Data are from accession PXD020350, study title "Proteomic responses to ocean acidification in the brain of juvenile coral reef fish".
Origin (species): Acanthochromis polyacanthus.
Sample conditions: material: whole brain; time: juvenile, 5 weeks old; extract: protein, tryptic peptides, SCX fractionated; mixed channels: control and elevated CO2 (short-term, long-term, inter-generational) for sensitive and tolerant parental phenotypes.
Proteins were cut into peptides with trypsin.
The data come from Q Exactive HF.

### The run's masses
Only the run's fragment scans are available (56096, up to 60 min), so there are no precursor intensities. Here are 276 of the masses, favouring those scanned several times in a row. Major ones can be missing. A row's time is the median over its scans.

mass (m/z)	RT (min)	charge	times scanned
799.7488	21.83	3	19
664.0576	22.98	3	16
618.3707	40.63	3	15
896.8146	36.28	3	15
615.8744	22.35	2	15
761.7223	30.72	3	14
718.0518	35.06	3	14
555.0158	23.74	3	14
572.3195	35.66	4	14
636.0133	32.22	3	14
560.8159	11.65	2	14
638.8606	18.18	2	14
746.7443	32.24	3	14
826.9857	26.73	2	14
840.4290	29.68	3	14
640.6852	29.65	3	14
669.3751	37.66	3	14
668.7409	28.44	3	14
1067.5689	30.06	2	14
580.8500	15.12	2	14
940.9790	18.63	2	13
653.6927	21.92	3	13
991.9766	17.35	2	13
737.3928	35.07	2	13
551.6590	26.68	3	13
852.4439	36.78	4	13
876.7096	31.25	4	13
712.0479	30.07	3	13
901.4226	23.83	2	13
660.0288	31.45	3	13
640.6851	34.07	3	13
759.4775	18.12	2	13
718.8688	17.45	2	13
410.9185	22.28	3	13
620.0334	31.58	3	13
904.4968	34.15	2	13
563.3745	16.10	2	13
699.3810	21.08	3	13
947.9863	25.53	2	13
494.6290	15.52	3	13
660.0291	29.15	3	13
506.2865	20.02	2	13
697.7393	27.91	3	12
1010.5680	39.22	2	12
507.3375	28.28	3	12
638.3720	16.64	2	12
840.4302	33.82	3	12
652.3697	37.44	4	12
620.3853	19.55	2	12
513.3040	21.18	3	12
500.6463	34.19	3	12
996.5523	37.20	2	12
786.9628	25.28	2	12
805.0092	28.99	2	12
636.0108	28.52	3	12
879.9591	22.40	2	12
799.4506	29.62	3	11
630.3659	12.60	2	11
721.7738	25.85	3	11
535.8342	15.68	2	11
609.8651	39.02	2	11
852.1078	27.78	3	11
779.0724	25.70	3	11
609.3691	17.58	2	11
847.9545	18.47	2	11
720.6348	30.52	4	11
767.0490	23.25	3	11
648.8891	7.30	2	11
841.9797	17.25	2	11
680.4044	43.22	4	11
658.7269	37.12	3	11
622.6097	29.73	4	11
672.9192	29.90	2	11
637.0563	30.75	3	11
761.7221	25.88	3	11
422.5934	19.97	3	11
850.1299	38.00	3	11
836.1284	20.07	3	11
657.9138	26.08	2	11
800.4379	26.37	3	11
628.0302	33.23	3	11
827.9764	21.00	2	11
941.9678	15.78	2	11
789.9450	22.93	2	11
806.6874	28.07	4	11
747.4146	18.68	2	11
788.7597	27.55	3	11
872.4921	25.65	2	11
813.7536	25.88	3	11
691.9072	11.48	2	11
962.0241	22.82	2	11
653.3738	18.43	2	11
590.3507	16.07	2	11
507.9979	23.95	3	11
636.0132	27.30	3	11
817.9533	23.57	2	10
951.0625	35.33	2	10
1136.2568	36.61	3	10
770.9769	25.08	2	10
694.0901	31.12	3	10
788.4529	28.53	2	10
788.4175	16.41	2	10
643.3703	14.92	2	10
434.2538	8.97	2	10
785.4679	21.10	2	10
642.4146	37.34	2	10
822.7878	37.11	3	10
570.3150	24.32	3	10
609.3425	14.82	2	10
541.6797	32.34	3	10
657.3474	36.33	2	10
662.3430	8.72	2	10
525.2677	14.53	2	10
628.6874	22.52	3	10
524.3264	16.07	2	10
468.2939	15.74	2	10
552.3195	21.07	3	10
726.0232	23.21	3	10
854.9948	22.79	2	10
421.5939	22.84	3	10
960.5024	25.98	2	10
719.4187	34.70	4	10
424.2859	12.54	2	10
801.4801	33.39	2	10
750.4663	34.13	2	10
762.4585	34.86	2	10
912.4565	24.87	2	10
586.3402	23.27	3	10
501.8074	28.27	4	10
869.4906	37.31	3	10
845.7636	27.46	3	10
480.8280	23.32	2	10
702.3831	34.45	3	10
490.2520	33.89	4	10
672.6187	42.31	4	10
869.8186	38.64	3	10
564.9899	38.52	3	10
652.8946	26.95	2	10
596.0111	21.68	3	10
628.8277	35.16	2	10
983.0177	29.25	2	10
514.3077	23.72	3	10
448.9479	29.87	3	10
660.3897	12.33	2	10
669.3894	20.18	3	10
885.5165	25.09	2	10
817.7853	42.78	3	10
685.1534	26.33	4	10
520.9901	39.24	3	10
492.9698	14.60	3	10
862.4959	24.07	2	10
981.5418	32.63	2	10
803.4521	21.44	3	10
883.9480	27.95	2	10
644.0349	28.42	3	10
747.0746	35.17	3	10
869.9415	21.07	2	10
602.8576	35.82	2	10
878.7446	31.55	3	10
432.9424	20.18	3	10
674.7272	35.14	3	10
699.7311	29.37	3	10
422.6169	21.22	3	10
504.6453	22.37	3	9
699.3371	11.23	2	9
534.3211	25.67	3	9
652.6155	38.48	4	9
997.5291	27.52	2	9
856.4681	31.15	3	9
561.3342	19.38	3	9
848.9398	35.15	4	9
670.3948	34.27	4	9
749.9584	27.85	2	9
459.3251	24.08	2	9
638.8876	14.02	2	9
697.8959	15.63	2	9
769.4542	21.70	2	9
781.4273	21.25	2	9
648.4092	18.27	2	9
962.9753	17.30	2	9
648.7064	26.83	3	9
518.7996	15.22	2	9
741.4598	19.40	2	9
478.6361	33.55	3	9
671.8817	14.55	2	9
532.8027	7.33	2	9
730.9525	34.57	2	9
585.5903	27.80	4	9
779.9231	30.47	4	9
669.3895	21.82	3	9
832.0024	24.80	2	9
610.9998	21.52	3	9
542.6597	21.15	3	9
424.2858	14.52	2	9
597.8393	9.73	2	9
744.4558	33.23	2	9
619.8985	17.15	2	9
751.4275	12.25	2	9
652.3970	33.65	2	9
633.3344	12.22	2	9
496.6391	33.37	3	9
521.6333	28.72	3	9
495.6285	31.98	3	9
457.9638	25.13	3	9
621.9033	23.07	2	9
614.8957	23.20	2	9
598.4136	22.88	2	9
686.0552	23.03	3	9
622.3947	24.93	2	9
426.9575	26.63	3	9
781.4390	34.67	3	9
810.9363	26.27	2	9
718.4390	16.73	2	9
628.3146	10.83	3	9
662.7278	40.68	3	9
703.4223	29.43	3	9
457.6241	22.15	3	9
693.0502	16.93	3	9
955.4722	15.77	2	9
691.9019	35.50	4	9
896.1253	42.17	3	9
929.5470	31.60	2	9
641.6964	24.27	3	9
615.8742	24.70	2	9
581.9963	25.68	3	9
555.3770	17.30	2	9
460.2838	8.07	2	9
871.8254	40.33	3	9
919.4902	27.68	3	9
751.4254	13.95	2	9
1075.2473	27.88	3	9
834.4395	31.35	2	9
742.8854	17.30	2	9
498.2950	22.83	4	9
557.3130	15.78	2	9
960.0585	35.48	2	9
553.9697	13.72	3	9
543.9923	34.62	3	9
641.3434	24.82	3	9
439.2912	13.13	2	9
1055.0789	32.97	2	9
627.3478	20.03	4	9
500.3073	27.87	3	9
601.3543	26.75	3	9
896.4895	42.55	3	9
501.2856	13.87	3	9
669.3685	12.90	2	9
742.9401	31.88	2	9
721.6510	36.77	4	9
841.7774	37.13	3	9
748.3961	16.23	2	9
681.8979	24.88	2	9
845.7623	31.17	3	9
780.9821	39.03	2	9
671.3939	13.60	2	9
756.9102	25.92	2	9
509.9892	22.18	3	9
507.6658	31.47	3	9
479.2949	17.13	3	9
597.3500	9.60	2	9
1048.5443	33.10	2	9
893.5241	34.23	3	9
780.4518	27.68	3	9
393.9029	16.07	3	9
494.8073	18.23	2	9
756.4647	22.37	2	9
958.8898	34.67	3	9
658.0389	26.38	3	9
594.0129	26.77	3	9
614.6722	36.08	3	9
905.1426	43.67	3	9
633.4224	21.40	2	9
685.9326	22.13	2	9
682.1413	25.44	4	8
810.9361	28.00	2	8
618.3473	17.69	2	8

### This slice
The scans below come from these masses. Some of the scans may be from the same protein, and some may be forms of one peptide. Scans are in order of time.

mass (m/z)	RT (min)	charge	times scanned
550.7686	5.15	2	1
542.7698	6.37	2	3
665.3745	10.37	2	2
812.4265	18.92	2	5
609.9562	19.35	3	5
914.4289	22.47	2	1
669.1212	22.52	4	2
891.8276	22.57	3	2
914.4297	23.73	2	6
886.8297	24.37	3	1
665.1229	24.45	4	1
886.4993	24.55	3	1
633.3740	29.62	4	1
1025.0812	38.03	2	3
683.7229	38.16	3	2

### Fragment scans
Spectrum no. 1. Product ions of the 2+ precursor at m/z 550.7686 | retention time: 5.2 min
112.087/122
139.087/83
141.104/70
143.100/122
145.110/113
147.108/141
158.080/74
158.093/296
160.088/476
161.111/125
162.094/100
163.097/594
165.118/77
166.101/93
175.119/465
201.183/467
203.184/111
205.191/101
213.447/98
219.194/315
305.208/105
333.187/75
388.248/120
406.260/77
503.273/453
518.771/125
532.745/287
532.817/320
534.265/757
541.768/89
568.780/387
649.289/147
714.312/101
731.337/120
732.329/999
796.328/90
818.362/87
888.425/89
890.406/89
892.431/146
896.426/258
What each peak is: y1 +R 175.12; y3 +TG 333.19; y5 +SN 534.27; y6 +D 649.29; y1-NH3 158.09; b2-CH4SO 503.27; precursor-CH4SO++ 518.77; precursor-H2O++ 541.77; imm R-NH3 112.09
Candidates, best first:
  [+304.2054]-M[+15.9949]DSNTGR 0.98

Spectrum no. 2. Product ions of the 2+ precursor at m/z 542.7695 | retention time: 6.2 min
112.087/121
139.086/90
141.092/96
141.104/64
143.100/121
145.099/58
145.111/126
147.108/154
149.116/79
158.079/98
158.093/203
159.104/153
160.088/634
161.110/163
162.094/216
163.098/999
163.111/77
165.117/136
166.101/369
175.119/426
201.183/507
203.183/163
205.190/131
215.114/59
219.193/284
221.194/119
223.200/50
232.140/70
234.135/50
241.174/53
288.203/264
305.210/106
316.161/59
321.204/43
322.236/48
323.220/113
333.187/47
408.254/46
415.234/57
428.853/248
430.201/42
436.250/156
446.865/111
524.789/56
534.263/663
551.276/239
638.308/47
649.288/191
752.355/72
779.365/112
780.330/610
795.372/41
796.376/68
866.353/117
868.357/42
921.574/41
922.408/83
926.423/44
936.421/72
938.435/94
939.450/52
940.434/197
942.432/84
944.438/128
Relative to scan 1, the neutral mass is about 16.00 Da lighter. The peaks in common include that scan's y1, y3, y5 and y6.
What each peak is: y1 +R 175.12; y2 +G 232.14; y3 +T 333.19; y5 +SN 534.26; y6 +D 649.29; b1 +[+304.2054]-M 436.25; b2 +D 551.28; b3 +S 638.31; b4 +N 752.36; y1-NH3 158.09; y2-NH3 215.11; y3-NH3 316.16; y4-NH3 430.20; a1 408.25; imm R-NH3 112.09; tag ion 305.21
Candidates, best first:
  [+304.2054]-MDSNTGR 0.99

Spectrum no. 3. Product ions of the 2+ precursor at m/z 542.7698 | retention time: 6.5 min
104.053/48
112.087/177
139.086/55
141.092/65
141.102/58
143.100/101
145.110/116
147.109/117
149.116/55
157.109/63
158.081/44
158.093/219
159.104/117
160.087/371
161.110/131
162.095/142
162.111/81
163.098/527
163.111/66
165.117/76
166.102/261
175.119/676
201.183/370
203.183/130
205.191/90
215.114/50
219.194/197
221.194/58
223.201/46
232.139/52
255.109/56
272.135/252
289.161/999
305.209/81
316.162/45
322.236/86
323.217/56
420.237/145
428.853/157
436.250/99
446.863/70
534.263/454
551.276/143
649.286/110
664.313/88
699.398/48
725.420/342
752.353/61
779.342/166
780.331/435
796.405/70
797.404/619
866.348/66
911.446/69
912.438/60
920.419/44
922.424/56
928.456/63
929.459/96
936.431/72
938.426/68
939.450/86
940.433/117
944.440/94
Same precursor as scan 2 and at about the same time. Shared peaks include that scan's b1, b2, b4, y1, y2, y5 and y6.
What each peak is: y1 +R 175.12; y2 +G 232.14; y5 +SNT 534.26; y6 +D 649.29; b1 +[+304.2054]-M 436.25; b2 +D 551.28; b4 +SN 752.35; y1-H2O 157.11; y1-NH3 158.09; y2-NH3 215.11; y3-NH3 316.16; imm M 104.05; imm R-NH3 112.09; tag ion 305.21
Candidates, best first:
  [+304.2054]-MDSNTGR 0.99

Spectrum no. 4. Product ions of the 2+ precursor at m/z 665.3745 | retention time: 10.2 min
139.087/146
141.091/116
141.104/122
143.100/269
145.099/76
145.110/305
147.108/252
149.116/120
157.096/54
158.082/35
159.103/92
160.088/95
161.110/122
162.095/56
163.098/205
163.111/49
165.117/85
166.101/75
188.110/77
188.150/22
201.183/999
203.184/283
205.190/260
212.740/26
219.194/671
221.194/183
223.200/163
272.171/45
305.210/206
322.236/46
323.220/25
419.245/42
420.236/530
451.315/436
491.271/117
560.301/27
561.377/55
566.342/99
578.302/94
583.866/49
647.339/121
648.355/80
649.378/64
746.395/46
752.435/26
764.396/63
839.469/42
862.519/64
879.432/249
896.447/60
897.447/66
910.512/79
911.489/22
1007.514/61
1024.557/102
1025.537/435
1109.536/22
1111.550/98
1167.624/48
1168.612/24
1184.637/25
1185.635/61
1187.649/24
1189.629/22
What each peak is: y1 +K[+304.2054] 451.32; y2 +D 566.34; y4 +SV 752.44; y5 +S 839.47; y6 +A 910.51; b1 +[+304.2054]-D 420.24; b2 +A 491.27; b3 +S 578.30; b5 +SV 764.40; b6 +D 879.43; b3-H2O 560.30; b5-H2O 746.40; tag ion 305.21
Candidates, best first:
  [+304.2054]-DASSVDK[+304.2054] 0.99

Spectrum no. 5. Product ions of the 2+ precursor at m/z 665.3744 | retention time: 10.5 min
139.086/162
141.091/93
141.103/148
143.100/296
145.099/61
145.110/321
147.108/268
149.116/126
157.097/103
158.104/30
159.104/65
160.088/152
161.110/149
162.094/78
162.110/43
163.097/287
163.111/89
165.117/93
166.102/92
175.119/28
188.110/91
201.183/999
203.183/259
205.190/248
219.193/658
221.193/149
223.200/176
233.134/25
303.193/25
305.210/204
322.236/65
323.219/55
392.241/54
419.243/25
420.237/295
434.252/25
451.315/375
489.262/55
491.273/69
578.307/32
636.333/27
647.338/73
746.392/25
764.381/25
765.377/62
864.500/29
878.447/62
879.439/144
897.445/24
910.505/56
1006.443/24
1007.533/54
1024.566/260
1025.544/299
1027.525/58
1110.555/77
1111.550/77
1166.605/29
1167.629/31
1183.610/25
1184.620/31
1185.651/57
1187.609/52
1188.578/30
Same precursor as scan 4 and at about the same time. Recurring here: scan 4's b1, b2, b3, b6, y1 and y6.
What each peak is: y1 +K[+304.2054] 451.32; y6 910.51; b1 +[+304.2054]-D 420.24; b2 +A 491.27; b3 +S 578.31; b6 +SVD 879.44; b5-H2O 746.39; a1 392.24; tag ion 305.21
Candidates, best first:
  [+304.2054]-DASSVDK[+304.2054] 0.90

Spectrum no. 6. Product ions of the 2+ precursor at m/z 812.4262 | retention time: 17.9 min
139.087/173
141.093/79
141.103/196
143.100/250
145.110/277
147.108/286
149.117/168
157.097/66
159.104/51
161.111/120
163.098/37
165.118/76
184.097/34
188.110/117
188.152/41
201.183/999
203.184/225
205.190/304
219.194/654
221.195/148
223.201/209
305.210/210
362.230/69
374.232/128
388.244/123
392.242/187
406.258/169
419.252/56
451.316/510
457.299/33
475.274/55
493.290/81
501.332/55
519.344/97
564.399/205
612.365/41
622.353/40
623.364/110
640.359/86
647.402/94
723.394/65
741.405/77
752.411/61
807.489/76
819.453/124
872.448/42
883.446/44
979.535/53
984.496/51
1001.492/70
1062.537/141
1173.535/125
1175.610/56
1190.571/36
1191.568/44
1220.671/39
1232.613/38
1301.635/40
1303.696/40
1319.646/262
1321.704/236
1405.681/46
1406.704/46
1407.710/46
What each peak is: y1 +K[+304.2054] 451.32; y3 +GD 623.36; y4 +E 752.41; y5 +M 883.45; y6 +T 984.50; y8 +TF 1232.61; b1 +[+304.2054]-S 392.24; b2 +T 493.29; b3 +F 640.36; b4 +T 741.41; b5 +M 872.45; b6 +E 1001.49; b8 +GD 1173.54; b2-H2O 475.27; b3-H2O 622.35; b4-H2O 723.39; a3 612.37; tag ion 305.21
Candidates, best first:
  [+304.2054]-STFTMEGDK[+304.2054] 0.99

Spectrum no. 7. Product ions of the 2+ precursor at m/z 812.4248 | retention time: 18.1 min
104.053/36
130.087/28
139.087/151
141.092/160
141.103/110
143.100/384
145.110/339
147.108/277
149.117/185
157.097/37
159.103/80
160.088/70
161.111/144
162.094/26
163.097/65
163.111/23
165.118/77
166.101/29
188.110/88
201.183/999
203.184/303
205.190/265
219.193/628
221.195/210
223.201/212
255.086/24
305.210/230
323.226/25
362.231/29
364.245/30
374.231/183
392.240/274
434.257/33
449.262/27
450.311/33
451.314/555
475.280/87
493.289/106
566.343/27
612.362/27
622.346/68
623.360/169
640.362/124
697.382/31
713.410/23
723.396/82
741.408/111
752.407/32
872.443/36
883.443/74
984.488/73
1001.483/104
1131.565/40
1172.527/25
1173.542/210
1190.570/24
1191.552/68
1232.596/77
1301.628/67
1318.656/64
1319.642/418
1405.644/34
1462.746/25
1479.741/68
The same precursor as scan 6 and at about the same time. Shared peaks include scan 6's b6, b8, y1, y3, y4, y5, y6 and y8.
What each peak is: y1 +K[+304.2054] 451.31; y2 +D 566.34; y3 +G 623.36; y4 +E 752.41; y5 +M 883.44; y6 +T 984.49; y7 +F 1131.57; y8 +T 1232.60; b1 +[+304.2054]-S 392.24; b2 +T 493.29; b3 +F 640.36; b4 +T 741.41; b5 +M 872.44; b6 +E 1001.48; b8 +GD 1173.54; b2-H2O 475.28; b3-H2O 622.35; b4-H2O 723.40; a1 364.25; a3 612.36; a4 713.41; imm M 104.05; tag ion 305.21
Candidates, best first:
  [+304.2054]-STFTMEGDK[+304.2054] 0.99

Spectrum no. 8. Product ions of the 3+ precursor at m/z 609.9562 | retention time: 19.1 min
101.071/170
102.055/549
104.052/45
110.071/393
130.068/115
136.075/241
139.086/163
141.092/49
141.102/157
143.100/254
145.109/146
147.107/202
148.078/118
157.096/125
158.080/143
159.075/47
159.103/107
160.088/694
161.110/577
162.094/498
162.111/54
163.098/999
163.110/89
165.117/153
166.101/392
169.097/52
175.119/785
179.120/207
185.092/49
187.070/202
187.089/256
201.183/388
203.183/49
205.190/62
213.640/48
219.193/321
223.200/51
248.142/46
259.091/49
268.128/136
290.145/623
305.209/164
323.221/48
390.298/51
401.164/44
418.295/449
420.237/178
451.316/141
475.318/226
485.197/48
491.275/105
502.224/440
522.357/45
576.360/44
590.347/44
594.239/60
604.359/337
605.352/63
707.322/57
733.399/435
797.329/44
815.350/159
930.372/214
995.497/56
What each peak is: y1 +R 175.12; y2 +D 290.15; y4 +PD 502.22; b1 +[+304.2054]-L 418.30; b2 +G 475.32; b3 +E 604.36; b4 +E 733.40; b6 +FD 995.50; y4-NH3 485.20; y7-H2O 815.35; y8-H2O 930.37; a1 390.30; a3 576.36; imm E 102.06; tag ion 305.21
Candidates, best first:
  [+304.2054]-LGEEFDETTPDDR 0.99

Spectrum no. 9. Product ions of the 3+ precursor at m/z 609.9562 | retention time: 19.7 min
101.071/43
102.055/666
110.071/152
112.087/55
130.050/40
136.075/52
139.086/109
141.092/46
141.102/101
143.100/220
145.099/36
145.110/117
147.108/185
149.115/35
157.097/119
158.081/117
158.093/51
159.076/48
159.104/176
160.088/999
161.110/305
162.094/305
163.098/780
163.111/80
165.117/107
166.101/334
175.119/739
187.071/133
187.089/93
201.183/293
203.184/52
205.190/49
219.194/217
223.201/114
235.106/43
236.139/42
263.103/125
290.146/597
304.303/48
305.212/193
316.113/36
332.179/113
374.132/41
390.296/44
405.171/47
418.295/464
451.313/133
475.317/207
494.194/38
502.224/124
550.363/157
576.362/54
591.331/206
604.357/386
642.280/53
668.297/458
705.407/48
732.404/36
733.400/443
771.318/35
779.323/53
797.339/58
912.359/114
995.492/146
The same precursor as scan 8. Recurring here: scan 8's b1, b2, b3, b4, b6, y1, y2 and y4.
What each peak is: y1 +R 175.12; y2 +D 290.15; y3 +D 405.17; y4 +P 502.22; b1 +[+304.2054]-L 418.30; b2 +G 475.32; b3 +E 604.36; b4 +E 733.40; b6 +FD 995.49; y1-NH3 158.09; a1 390.30; a3 576.36; a4 705.41; int GEE 316.11; imm E 102.06; imm R-NH3 112.09; tag ion 305.21
Candidates, best first:
  [+304.2054]-LGEEFDETTPDDR 0.99

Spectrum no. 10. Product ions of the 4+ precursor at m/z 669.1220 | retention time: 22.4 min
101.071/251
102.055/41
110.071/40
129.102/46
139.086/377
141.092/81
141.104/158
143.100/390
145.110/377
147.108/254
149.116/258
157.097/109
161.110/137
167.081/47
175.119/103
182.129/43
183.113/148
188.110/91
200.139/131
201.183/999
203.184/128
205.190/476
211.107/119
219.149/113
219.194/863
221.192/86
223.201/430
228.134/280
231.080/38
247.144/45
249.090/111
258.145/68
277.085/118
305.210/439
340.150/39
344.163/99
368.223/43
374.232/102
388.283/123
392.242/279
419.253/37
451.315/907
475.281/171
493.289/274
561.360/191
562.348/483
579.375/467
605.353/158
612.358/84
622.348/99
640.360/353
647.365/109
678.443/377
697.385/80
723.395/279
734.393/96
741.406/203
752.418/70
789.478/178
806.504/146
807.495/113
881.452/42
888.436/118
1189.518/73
Relative to scan 6, the neutral mass is about 1049.62 Da heavier. The peaks in common include that scan's b1, b2, b3, b4 and y1.
What each peak is: y1 +K[+304.2054] 451.32; y2 +Q 579.38; y3 +V 678.44; y4 +Q 806.50; b1 +[+304.2054]-S 392.24; b2 +T 493.29; b3 +F 640.36; b4 +T 741.41; b5 +M[+15.9949] 888.44; b8 +EGD 1189.52; y2-H2O 561.36; y2-NH3 562.35; y4-NH3 789.48; b2-H2O 475.28; b3-H2O 622.35; b4-H2O 723.40; a3 612.36; int GDK[+304.2054] 605.35; int EGDK[+304.2054] 734.39; int GDK[+304.2054]F 752.42; int K[+304.2054]FVQ 807.50; imm Q 101.07; imm E 102.06; tag ion 305.21
Candidates, best first:
  [+304.2054]-STFTM[+15.9949]EGDK[+304.2054]FVQVQK[+304.2054] 0.99

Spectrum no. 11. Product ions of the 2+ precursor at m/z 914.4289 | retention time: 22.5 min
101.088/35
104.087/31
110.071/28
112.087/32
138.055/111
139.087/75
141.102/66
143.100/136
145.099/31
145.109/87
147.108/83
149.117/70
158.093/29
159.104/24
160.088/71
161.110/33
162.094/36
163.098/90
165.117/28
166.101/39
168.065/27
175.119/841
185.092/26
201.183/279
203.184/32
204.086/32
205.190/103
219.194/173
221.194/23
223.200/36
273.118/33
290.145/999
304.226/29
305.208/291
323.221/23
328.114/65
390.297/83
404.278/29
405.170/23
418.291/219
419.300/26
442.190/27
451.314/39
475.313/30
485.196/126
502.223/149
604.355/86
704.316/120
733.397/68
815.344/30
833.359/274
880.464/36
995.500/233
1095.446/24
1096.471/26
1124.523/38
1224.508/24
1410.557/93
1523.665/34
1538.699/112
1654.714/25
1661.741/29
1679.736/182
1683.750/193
Same neutral mass as scan 8, at another charge, but 3 min later. Shared peaks include that scan's b1, b2, b3, b4, b6, y1, y2 and y4.
What each peak is: y1 +R 175.12; y2 +D 290.15; y3 +D 405.17; y4 +P 502.22; y6 +TT 704.32; y7 +E 833.36; y9 +FD 1095.45; y10 +E 1224.51; y12 +GE 1410.56; b1 +[+304.2054]-L 418.29; b2 +G 475.31; b3 +E 604.36; b4 +E 733.40; b5 +F 880.46; b6 +D 995.50; b7 +E 1124.52; b11 1538.70; y1-NH3 158.09; y2-NH3 273.12; y4-NH3 485.20; y7-H2O 815.34; a1 390.30; int PDD 328.11; imm R-NH3 112.09; tag ion 305.21
Candidates, best first:
  [+304.2054]-LGEEFDETTPDDR 0.99

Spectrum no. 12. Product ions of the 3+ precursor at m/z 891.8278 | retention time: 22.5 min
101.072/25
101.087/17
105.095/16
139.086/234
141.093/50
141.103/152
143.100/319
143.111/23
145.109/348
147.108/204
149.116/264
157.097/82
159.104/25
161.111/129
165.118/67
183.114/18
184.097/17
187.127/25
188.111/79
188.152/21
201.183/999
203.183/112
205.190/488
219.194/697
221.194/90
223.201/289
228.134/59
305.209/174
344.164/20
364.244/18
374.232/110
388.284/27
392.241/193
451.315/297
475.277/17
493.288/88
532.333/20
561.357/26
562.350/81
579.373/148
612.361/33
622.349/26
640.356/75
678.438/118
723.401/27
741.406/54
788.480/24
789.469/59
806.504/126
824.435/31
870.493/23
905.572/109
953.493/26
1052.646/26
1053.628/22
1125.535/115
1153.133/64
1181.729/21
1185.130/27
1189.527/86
The same neutral mass as scan 10, at another charge and at about the same time. The peaks in common include that scan's b2, b3, b4, b8, y1, y2, y3 and y4.
What each peak is: y1 +K[+304.2054] 451.32; y2 +Q 579.37; y3 +V 678.44; y4 +Q 806.50; y5 +V 905.57; y6 +F 1052.65; b1 +[+304.2054]-S 392.24; b2 +T 493.29; b3 +F 640.36; b4 +T 741.41; b8 1189.53; y2-NH3 562.35; y4-NH3 789.47; b2-H2O 475.28; b3-H2O 622.35; b4-H2O 723.40; b5-CH4SO 824.44; b8-CH4SO 1125.54; a1 364.24; a3 612.36; precursor-CH4SO+++ 870.49; imm Q 101.07; tag ion 305.21
Candidates, best first:
  [+304.2054]-STFTM[+15.9949]EGDK[+304.2054]FVQVQK[+304.2054] 0.99

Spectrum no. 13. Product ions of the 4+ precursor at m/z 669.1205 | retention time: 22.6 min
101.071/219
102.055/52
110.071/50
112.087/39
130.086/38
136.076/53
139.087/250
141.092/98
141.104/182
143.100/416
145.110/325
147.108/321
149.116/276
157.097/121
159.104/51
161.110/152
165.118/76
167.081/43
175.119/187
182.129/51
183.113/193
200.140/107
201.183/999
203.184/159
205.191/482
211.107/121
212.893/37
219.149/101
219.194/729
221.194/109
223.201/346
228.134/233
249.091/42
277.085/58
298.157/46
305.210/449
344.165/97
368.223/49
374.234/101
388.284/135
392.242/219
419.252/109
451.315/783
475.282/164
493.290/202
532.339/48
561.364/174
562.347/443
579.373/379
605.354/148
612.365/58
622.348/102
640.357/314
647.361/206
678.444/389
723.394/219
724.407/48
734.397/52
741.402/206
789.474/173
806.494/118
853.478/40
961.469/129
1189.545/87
Same precursor as scan 10 and at about the same time. Recurring here: scan 10's b1, b2, b3, b4, y1, y2, y3 and y4.
What each peak is: y1 +K[+304.2054] 451.32; y2 +Q 579.37; y3 +V 678.44; y4 +Q 806.49; b1 +[+304.2054]-S 392.24; b2 +T 493.29; b3 +F 640.36; b4 +T 741.40; y2-H2O 561.36; y2-NH3 562.35; y4-NH3 789.47; b2-H2O 475.28; b3-H2O 622.35; b4-H2O 723.39; a3 612.37; int GDK[+304.2054] 605.35; int EGDK[+304.2054] 734.40; imm Q 101.07; imm E 102.06; tag ion 305.21
Candidates, best first:
  [+304.2054]-STFTM[+15.9949]EGDK[+304.2054]FVQVQK[+304.2054] 0.99

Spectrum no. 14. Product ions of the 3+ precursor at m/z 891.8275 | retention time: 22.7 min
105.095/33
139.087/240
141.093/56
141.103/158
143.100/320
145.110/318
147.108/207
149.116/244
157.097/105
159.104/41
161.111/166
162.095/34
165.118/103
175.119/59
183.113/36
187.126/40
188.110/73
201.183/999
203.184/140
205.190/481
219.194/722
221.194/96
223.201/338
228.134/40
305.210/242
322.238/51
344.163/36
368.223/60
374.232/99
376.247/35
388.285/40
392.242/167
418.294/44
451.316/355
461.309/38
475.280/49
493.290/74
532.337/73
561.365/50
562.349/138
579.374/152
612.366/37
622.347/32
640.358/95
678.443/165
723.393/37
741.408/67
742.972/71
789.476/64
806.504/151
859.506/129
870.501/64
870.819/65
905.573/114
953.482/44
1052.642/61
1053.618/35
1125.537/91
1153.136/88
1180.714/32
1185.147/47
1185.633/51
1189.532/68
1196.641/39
The same precursor as scan 12 and at about the same time. Recurring here: scan 12's b4, b8, y1, y2, y3, y4, y5 and y6.
What each peak is: y1 +K[+304.2054] 451.32; y2 +Q 579.37; y3 +V 678.44; y4 +Q 806.50; y5 +V 905.57; y6 +F 1052.64; y7++ +K[+304.2054] 742.97; b1 +[+304.2054]-S 392.24; b2 +T 493.29; b3 +F 640.36; b4 +T 741.41; b8 1189.53; y2-H2O 561.37; y2-NH3 562.35; y4-NH3 789.48; b2-H2O 475.28; b3-H2O 622.35; b4-H2O 723.39; b6-CH4SO 953.48; b8-CH4SO 1125.54; a3 612.37; tag ion 305.21
Candidates, best first:
  [+304.2054]-STFTM[+15.9949]EGDK[+304.2054]FVQVQK[+304.2054] 0.99

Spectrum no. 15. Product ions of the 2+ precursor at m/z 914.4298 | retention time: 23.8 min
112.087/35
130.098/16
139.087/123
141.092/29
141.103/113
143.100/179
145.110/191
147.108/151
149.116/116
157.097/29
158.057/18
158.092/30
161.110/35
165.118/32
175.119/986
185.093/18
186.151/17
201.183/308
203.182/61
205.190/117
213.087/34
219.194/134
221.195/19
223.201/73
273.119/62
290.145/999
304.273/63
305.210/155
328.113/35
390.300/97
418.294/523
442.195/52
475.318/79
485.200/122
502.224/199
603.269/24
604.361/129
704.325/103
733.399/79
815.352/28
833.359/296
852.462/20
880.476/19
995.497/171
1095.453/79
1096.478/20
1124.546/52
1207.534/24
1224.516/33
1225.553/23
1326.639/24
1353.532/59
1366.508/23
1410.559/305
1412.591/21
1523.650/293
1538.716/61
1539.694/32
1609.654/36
Same neutral mass as scan 8, in a different charge state, but 5 min later. Recurring here: scan 8's b1, b2, b3, b4, b6, y1, y2 and y4.
What each peak is: y1 +R 175.12; y2 +D 290.15; y4 +PD 502.22; y5 +T 603.27; y6 +T 704.33; y7 +E 833.36; y9 +FD 1095.45; y10 +E 1224.52; y11 +E 1353.53; y12 +G 1410.56; b1 +[+304.2054]-L 418.29; b2 +G 475.32; b3 +E 604.36; b4 +E 733.40; b5 +F 880.48; b6 +D 995.50; b7 +E 1124.55; b9 +TT 1326.64; b11 +PD 1538.72; y1-NH3 158.09; y2-NH3 273.12; y4-NH3 485.20; y7-H2O 815.35; a1 390.30; int PD-CO 185.09; int PD 213.09; int PDD 328.11; imm R-NH3 112.09; tag ion 305.21
Candidates, best first:
  [+304.2054]-LGEEFDETTPDDR 0.99

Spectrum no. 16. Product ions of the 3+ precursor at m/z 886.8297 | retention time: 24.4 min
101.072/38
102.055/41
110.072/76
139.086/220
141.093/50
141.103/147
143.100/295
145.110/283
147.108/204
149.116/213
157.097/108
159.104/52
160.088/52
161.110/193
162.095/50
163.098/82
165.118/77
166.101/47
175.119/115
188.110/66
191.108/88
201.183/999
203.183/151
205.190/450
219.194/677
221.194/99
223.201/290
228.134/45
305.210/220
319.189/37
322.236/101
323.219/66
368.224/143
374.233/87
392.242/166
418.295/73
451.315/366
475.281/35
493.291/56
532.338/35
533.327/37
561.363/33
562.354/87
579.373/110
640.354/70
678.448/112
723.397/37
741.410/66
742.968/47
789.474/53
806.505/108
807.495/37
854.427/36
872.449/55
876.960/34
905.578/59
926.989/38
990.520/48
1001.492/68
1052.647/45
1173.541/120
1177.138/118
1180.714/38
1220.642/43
What each peak is: y1 +K[+304.2054] 451.32; y2 +Q 579.37; y3 +V 678.45; y4 +Q 806.51; y5 +V 905.58; y6 +F 1052.65; y7++ +K[+304.2054] 742.97; b1 +[+304.2054]-S 392.24; b2 +T 493.29; b3 +F 640.35; b4 +T 741.41; b5 +M 872.45; b6 +E 1001.49; b8 +GD 1173.54; b10++ +K[+304.2054]F 876.96; b12++ +VQ 990.52; y2-H2O 561.36; y2-NH3 562.35; y4-NH3 789.47; b2-H2O 475.28; b4-H2O 723.40; b5-H2O 854.43; imm Q 101.07; imm E 102.06; tag ion 305.21
Candidates, best first:
  [+304.2054]-STFTMEGDK[+304.2054]FVQVQK[+304.2054] picked at isotope +1 0.99

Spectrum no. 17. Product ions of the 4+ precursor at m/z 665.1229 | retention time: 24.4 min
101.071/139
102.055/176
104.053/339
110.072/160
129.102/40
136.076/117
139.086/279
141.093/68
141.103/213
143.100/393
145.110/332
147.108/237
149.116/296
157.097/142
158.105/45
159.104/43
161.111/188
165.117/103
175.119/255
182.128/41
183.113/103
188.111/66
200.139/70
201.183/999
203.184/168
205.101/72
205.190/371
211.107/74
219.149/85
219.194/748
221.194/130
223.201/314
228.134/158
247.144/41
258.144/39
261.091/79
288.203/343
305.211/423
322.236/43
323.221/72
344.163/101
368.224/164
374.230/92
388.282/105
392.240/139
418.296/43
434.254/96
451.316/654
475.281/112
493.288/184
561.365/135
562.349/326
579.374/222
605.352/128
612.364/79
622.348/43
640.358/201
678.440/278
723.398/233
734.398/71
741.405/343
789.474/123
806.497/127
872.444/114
Compared with scan 13, this peptide measures about 15.99 Da lighter. The peaks in common include that scan's b1, b2, b3, b4, y1, y2, y3 and y4.
What each peak is: y1 +K[+304.2054] 451.32; y2 +Q 579.37; y3 +V 678.44; y4 +Q 806.50; b1 +[+304.2054]-S 392.24; b2 +T 493.29; b3 +F 640.36; b4 +T 741.41; b5 +M 872.44; y2-H2O 561.37; y2-NH3 562.35; y4-NH3 789.47; b2-H2O 475.28; b3-H2O 622.35; b4-H2O 723.40; a3 612.36; int GDK[+304.2054] 605.35; int EGDK[+304.2054] 734.40; imm Q 101.07; imm E 102.06; imm M 104.05; tag ion 305.21
Candidates, best first:
  [+304.2054]-STFTMEGDK[+304.2054]FVQVQK[+304.2054] 0.99

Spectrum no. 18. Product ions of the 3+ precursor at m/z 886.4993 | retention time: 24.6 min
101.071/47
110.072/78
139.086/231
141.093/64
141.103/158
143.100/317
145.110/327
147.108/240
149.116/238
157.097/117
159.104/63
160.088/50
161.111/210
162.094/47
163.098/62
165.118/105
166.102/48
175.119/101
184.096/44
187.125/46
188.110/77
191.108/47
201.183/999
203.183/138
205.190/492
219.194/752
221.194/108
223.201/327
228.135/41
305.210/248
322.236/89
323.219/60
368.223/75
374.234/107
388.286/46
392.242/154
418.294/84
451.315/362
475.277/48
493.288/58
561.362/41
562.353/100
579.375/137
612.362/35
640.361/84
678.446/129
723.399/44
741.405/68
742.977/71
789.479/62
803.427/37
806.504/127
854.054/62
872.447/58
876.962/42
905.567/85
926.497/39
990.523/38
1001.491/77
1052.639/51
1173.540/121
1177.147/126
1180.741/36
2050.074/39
Same neutral mass as scan 17, in a different charge state and at about the same time. The peaks in common include that scan's b2, b3, b4, b5, y1, y2, y3 and y4.
What each peak is: y1 +K[+304.2054] 451.32; y2 +Q 579.38; y3 +V 678.45; y4 +Q 806.50; y5 +V 905.57; y6 +F 1052.64; y7++ +K[+304.2054] 742.98; b1 +[+304.2054]-S 392.24; b2 +T 493.29; b3 +F 640.36; b4 +T 741.41; b5 +M 872.45; b6 +E 1001.49; b8 +GD 1173.54; b9++ +K[+304.2054] 803.43; b10++ +F 876.96; b11++ +V 926.50; b12++ +Q 990.52; y2-H2O 561.36; y2-NH3 562.35; y4-NH3 789.48; b2-H2O 475.28; b4-H2O 723.40; a3 612.36; imm Q 101.07; tag ion 305.21
Candidates, best first:
  [+304.2054]-STFTMEGDK[+304.2054]FVQVQK[+304.2054] 0.99

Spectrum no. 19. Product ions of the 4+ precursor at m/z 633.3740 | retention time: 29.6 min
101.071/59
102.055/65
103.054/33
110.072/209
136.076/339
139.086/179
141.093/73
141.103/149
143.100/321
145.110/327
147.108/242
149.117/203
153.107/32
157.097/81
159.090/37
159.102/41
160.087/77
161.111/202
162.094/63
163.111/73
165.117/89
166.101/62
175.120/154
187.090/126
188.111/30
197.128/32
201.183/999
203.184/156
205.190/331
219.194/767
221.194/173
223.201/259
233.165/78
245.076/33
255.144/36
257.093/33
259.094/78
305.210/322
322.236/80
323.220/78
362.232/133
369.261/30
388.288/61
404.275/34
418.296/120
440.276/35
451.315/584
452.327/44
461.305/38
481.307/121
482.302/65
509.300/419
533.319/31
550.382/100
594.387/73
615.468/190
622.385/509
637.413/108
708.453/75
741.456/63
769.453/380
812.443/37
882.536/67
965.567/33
What each peak is: y1 +K[+304.2054] 451.32; y2 +V 550.38; y3 +S 637.41; y4 +A 708.45; b1 +[+304.2054]-G 362.23; b2 +F 509.30; b3 +I 622.39; b4 +F 769.45; b5 +I 882.54; b6-H2O 965.57; a2 481.31; a3 594.39; a4 741.46; int TYK[+304.2054]D 812.44; imm E 102.06; imm Y 136.08; tag ion 305.21
Candidates, best first:
  [+304.2054]-GFIFITYK[+304.2054]DEASVK[+304.2054] 0.99

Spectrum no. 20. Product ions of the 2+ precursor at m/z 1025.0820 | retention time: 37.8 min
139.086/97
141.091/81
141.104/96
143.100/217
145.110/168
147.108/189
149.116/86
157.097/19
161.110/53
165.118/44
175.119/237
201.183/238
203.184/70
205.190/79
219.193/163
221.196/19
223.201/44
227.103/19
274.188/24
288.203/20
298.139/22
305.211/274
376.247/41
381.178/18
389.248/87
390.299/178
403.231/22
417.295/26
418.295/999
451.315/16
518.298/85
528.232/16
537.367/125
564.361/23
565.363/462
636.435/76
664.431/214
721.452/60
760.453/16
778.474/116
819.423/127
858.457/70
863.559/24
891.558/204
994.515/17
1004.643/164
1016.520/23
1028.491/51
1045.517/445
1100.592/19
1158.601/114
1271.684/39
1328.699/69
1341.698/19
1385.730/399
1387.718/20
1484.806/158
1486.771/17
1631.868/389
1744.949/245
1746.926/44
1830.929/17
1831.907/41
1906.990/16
What each peak is: y1 +R 175.12; y2 +I 288.20; y3 +T 389.25; y4 +E 518.30; y7 +ATE 819.42; y9 +PE 1045.52; y10 +I 1158.60; y11 +L 1271.68; y12 +G 1328.70; y13 +G 1385.73; y14 +V 1484.81; y15 +F 1631.87; b1 +[+304.2054]-I 418.30; b2 +F 565.36; b3 +V 664.43; b4 +G 721.45; b5 +G 778.47; b6 +L 891.56; b7 +I 1004.64; y9-NH3 1028.49; b5-H2O 760.45; a1 390.30; a2 537.37; a3 636.44; int VG 157.10; int PE 227.10; int PEA 298.14; int PEATE 528.23; tag ion 305.21
Candidates, best first:
  [+304.2054]-IFVGGLIPEATEETIR 0.99

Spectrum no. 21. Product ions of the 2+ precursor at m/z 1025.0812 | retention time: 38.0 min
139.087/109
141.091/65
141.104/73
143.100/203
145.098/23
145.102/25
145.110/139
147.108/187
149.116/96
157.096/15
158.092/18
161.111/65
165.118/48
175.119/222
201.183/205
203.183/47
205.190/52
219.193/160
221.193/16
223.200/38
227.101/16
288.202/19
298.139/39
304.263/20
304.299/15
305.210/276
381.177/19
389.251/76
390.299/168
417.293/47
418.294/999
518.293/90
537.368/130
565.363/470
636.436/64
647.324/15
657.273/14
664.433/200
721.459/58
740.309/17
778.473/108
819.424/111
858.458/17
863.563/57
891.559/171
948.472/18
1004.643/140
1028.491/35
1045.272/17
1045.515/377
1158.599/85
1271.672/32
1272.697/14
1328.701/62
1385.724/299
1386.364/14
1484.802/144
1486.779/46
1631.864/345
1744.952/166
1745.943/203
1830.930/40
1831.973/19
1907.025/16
The same precursor as scan 20 and at about the same time. Shared peaks include scan 20's y7, y9, y10, y11, y12, y13, y14 and y15.
What each peak is: y1 +R 175.12; y2 +I 288.20; y3 +T 389.25; y4 +E 518.29; y7 +ATE 819.42; y8 +E 948.47; y9 +P 1045.52; y10 +I 1158.60; y11 +L 1271.67; y12 +G 1328.70; y13 +G 1385.72; y14 +V 1484.80; y15 +F 1631.86; b1 +[+304.2054]-I 418.29; b2 +F 565.36; b3 +V 664.43; b4 +G 721.46; b5 +G 778.47; b6 +L 891.56; b7 +I 1004.64; y1-NH3 158.09; y9-NH3 1028.49; a1 390.30; a2 537.37; a3 636.44; a6 863.56; int VG 157.10; int PE 227.10; int PEA 298.14; int PEATEE 657.27; tag ion 305.21
Candidates, best first:
  [+304.2054]-IFVGGLIPEATEETIR 0.99

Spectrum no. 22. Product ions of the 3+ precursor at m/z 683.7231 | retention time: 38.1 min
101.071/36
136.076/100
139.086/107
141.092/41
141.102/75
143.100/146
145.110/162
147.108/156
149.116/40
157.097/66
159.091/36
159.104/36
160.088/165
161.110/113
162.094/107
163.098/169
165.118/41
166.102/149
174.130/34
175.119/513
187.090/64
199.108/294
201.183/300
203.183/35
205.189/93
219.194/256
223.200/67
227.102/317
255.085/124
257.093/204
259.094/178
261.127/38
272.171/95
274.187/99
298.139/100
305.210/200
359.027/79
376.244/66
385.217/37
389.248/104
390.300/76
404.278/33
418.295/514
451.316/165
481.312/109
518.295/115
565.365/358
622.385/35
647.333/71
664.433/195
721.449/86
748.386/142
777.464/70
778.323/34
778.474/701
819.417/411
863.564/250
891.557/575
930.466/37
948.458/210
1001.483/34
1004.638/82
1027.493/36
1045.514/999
The same neutral mass as scan 21, at another charge and at about the same time. Recurring here: that scan's b6, b7, y1, y3, y4, y7, y8 and y9.
What each peak is: y1 +R 175.12; y3 +TI 389.25; y4 +E 518.30; y5 +E 647.33; y6 +T 748.39; y7 +A 819.42; y8 +E 948.46; y9 +P 1045.51; b1 +[+304.2054]-I 418.30; b2 +F 565.37; b3 +V 664.43; b4 +G 721.45; b5 +G 778.47; b6 +L 891.56; b7 +I 1004.64; y9-H2O 1027.49; a1 390.30; a6 863.56; int VG 157.10; int PE-CO 199.11; int PE 227.10; int EE 259.09; int PEA 298.14; tag ion 305.21
Candidates, best first:
  [+304.2054]-IFVGGLIPEATEETIR 0.99

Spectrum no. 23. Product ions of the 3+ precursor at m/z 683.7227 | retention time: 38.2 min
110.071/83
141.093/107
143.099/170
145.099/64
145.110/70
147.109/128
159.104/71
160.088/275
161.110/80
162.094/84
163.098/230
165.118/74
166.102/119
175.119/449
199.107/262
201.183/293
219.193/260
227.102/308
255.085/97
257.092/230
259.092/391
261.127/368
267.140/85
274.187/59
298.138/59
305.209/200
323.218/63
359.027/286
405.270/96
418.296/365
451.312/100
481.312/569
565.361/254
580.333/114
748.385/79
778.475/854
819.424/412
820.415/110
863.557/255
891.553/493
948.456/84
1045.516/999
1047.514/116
The same precursor as scan 22 and at about the same time. Recurring here: that scan's b2, b5, b6, y1, y6, y7, y8 and y9.
What each peak is: y1 +R 175.12; y6 748.39; y7 +A 819.42; y8 +E 948.46; y9 +P 1045.52; b1 +[+304.2054]-I 418.30; b2 +F 565.36; b5 +VGG 778.48; b6 +L 891.55; int PE-CO 199.11; int PE 227.10; int EE 259.09; int PEA 298.14
Candidates, best first:
  [+304.2054]-IFVGGLIPEATEETIR 0.99

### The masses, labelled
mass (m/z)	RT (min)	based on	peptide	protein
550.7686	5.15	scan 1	[+304.2054]-M[+15.9949]DSNTGR	Heterogeneous nuclear ribonucleoprotein A/B (A0A3Q1FC68)
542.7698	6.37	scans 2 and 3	[+304.2054]-MDSNTGR	Heterogeneous nuclear ribonucleoprotein A/B (A0A3Q1FC68)
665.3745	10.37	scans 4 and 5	[+304.2054]-DASSVDK[+304.2054]	Heterogeneous nuclear ribonucleoprotein A/B (A0A3Q1FC68)
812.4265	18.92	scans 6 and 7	[+304.2054]-STFTMEGDK[+304.2054]	Cellular retinoic acid-binding protein 1 (A0A3Q1FVP0)
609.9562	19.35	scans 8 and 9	[+304.2054]-LGEEFDETTPDDR	Cellular retinoic acid-binding protein 1 (A0A3Q1FVP0)
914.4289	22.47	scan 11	[+304.2054]-LGEEFDETTPDDR	Cellular retinoic acid-binding protein 1 (A0A3Q1FVP0)
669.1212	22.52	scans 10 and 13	[+304.2054]-STFTM[+15.9949]EGDK[+304.2054]FVQVQK[+304.2054]	Cellular retinoic acid-binding protein 1 (A0A3Q1FVP0)
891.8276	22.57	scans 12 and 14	[+304.2054]-STFTM[+15.9949]EGDK[+304.2054]FVQVQK[+304.2054]	Cellular retinoic acid-binding protein 1 (A0A3Q1FVP0)
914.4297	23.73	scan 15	[+304.2054]-LGEEFDETTPDDR	Cellular retinoic acid-binding protein 1 (A0A3Q1FVP0)
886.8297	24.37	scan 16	[+304.2054]-STFTMEGDK[+304.2054]FVQVQK[+304.2054] picked at isotope +1	Cellular retinoic acid-binding protein 1 (A0A3Q1FVP0)
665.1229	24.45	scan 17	[+304.2054]-STFTMEGDK[+304.2054]FVQVQK[+304.2054]	Cellular retinoic acid-binding protein 1 (A0A3Q1FVP0)
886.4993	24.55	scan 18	[+304.2054]-STFTMEGDK[+304.2054]FVQVQK[+304.2054]	Cellular retinoic acid-binding protein 1 (A0A3Q1FVP0)
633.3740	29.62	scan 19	[+304.2054]-GFIFITYK[+304.2054]DEASVK[+304.2054]	Heterogeneous nuclear ribonucleoprotein A/B (A0A3Q1FC68)
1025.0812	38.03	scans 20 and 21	[+304.2054]-IFVGGLIPEATEETIR	Heterogeneous nuclear ribonucleoprotein A/B (A0A3Q1FC68)
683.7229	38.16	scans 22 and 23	[+304.2054]-IFVGGLIPEATEETIR	Heterogeneous nuclear ribonucleoprotein A/B (A0A3Q1FC68)

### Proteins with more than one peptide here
- Scans 1, 2, 3, 4, 5, 19, 20, 21, 22 and 23: 4 peptides of Heterogeneous nuclear ribonucleoprotein A/B (A0A3Q1FC68). These scans cover residues 89-95, 106-112, 142-157 and 182-195 of its 315 residues.
- Scans 6, 7, 8, 9, 10, 11, 12, 13, 14, 15, 16, 17 and 18: 3 peptides of Cellular retinoic acid-binding protein 1 (A0A3Q1FVP0). These scans cover residues 67-79 and 83-97 of its 132 residues.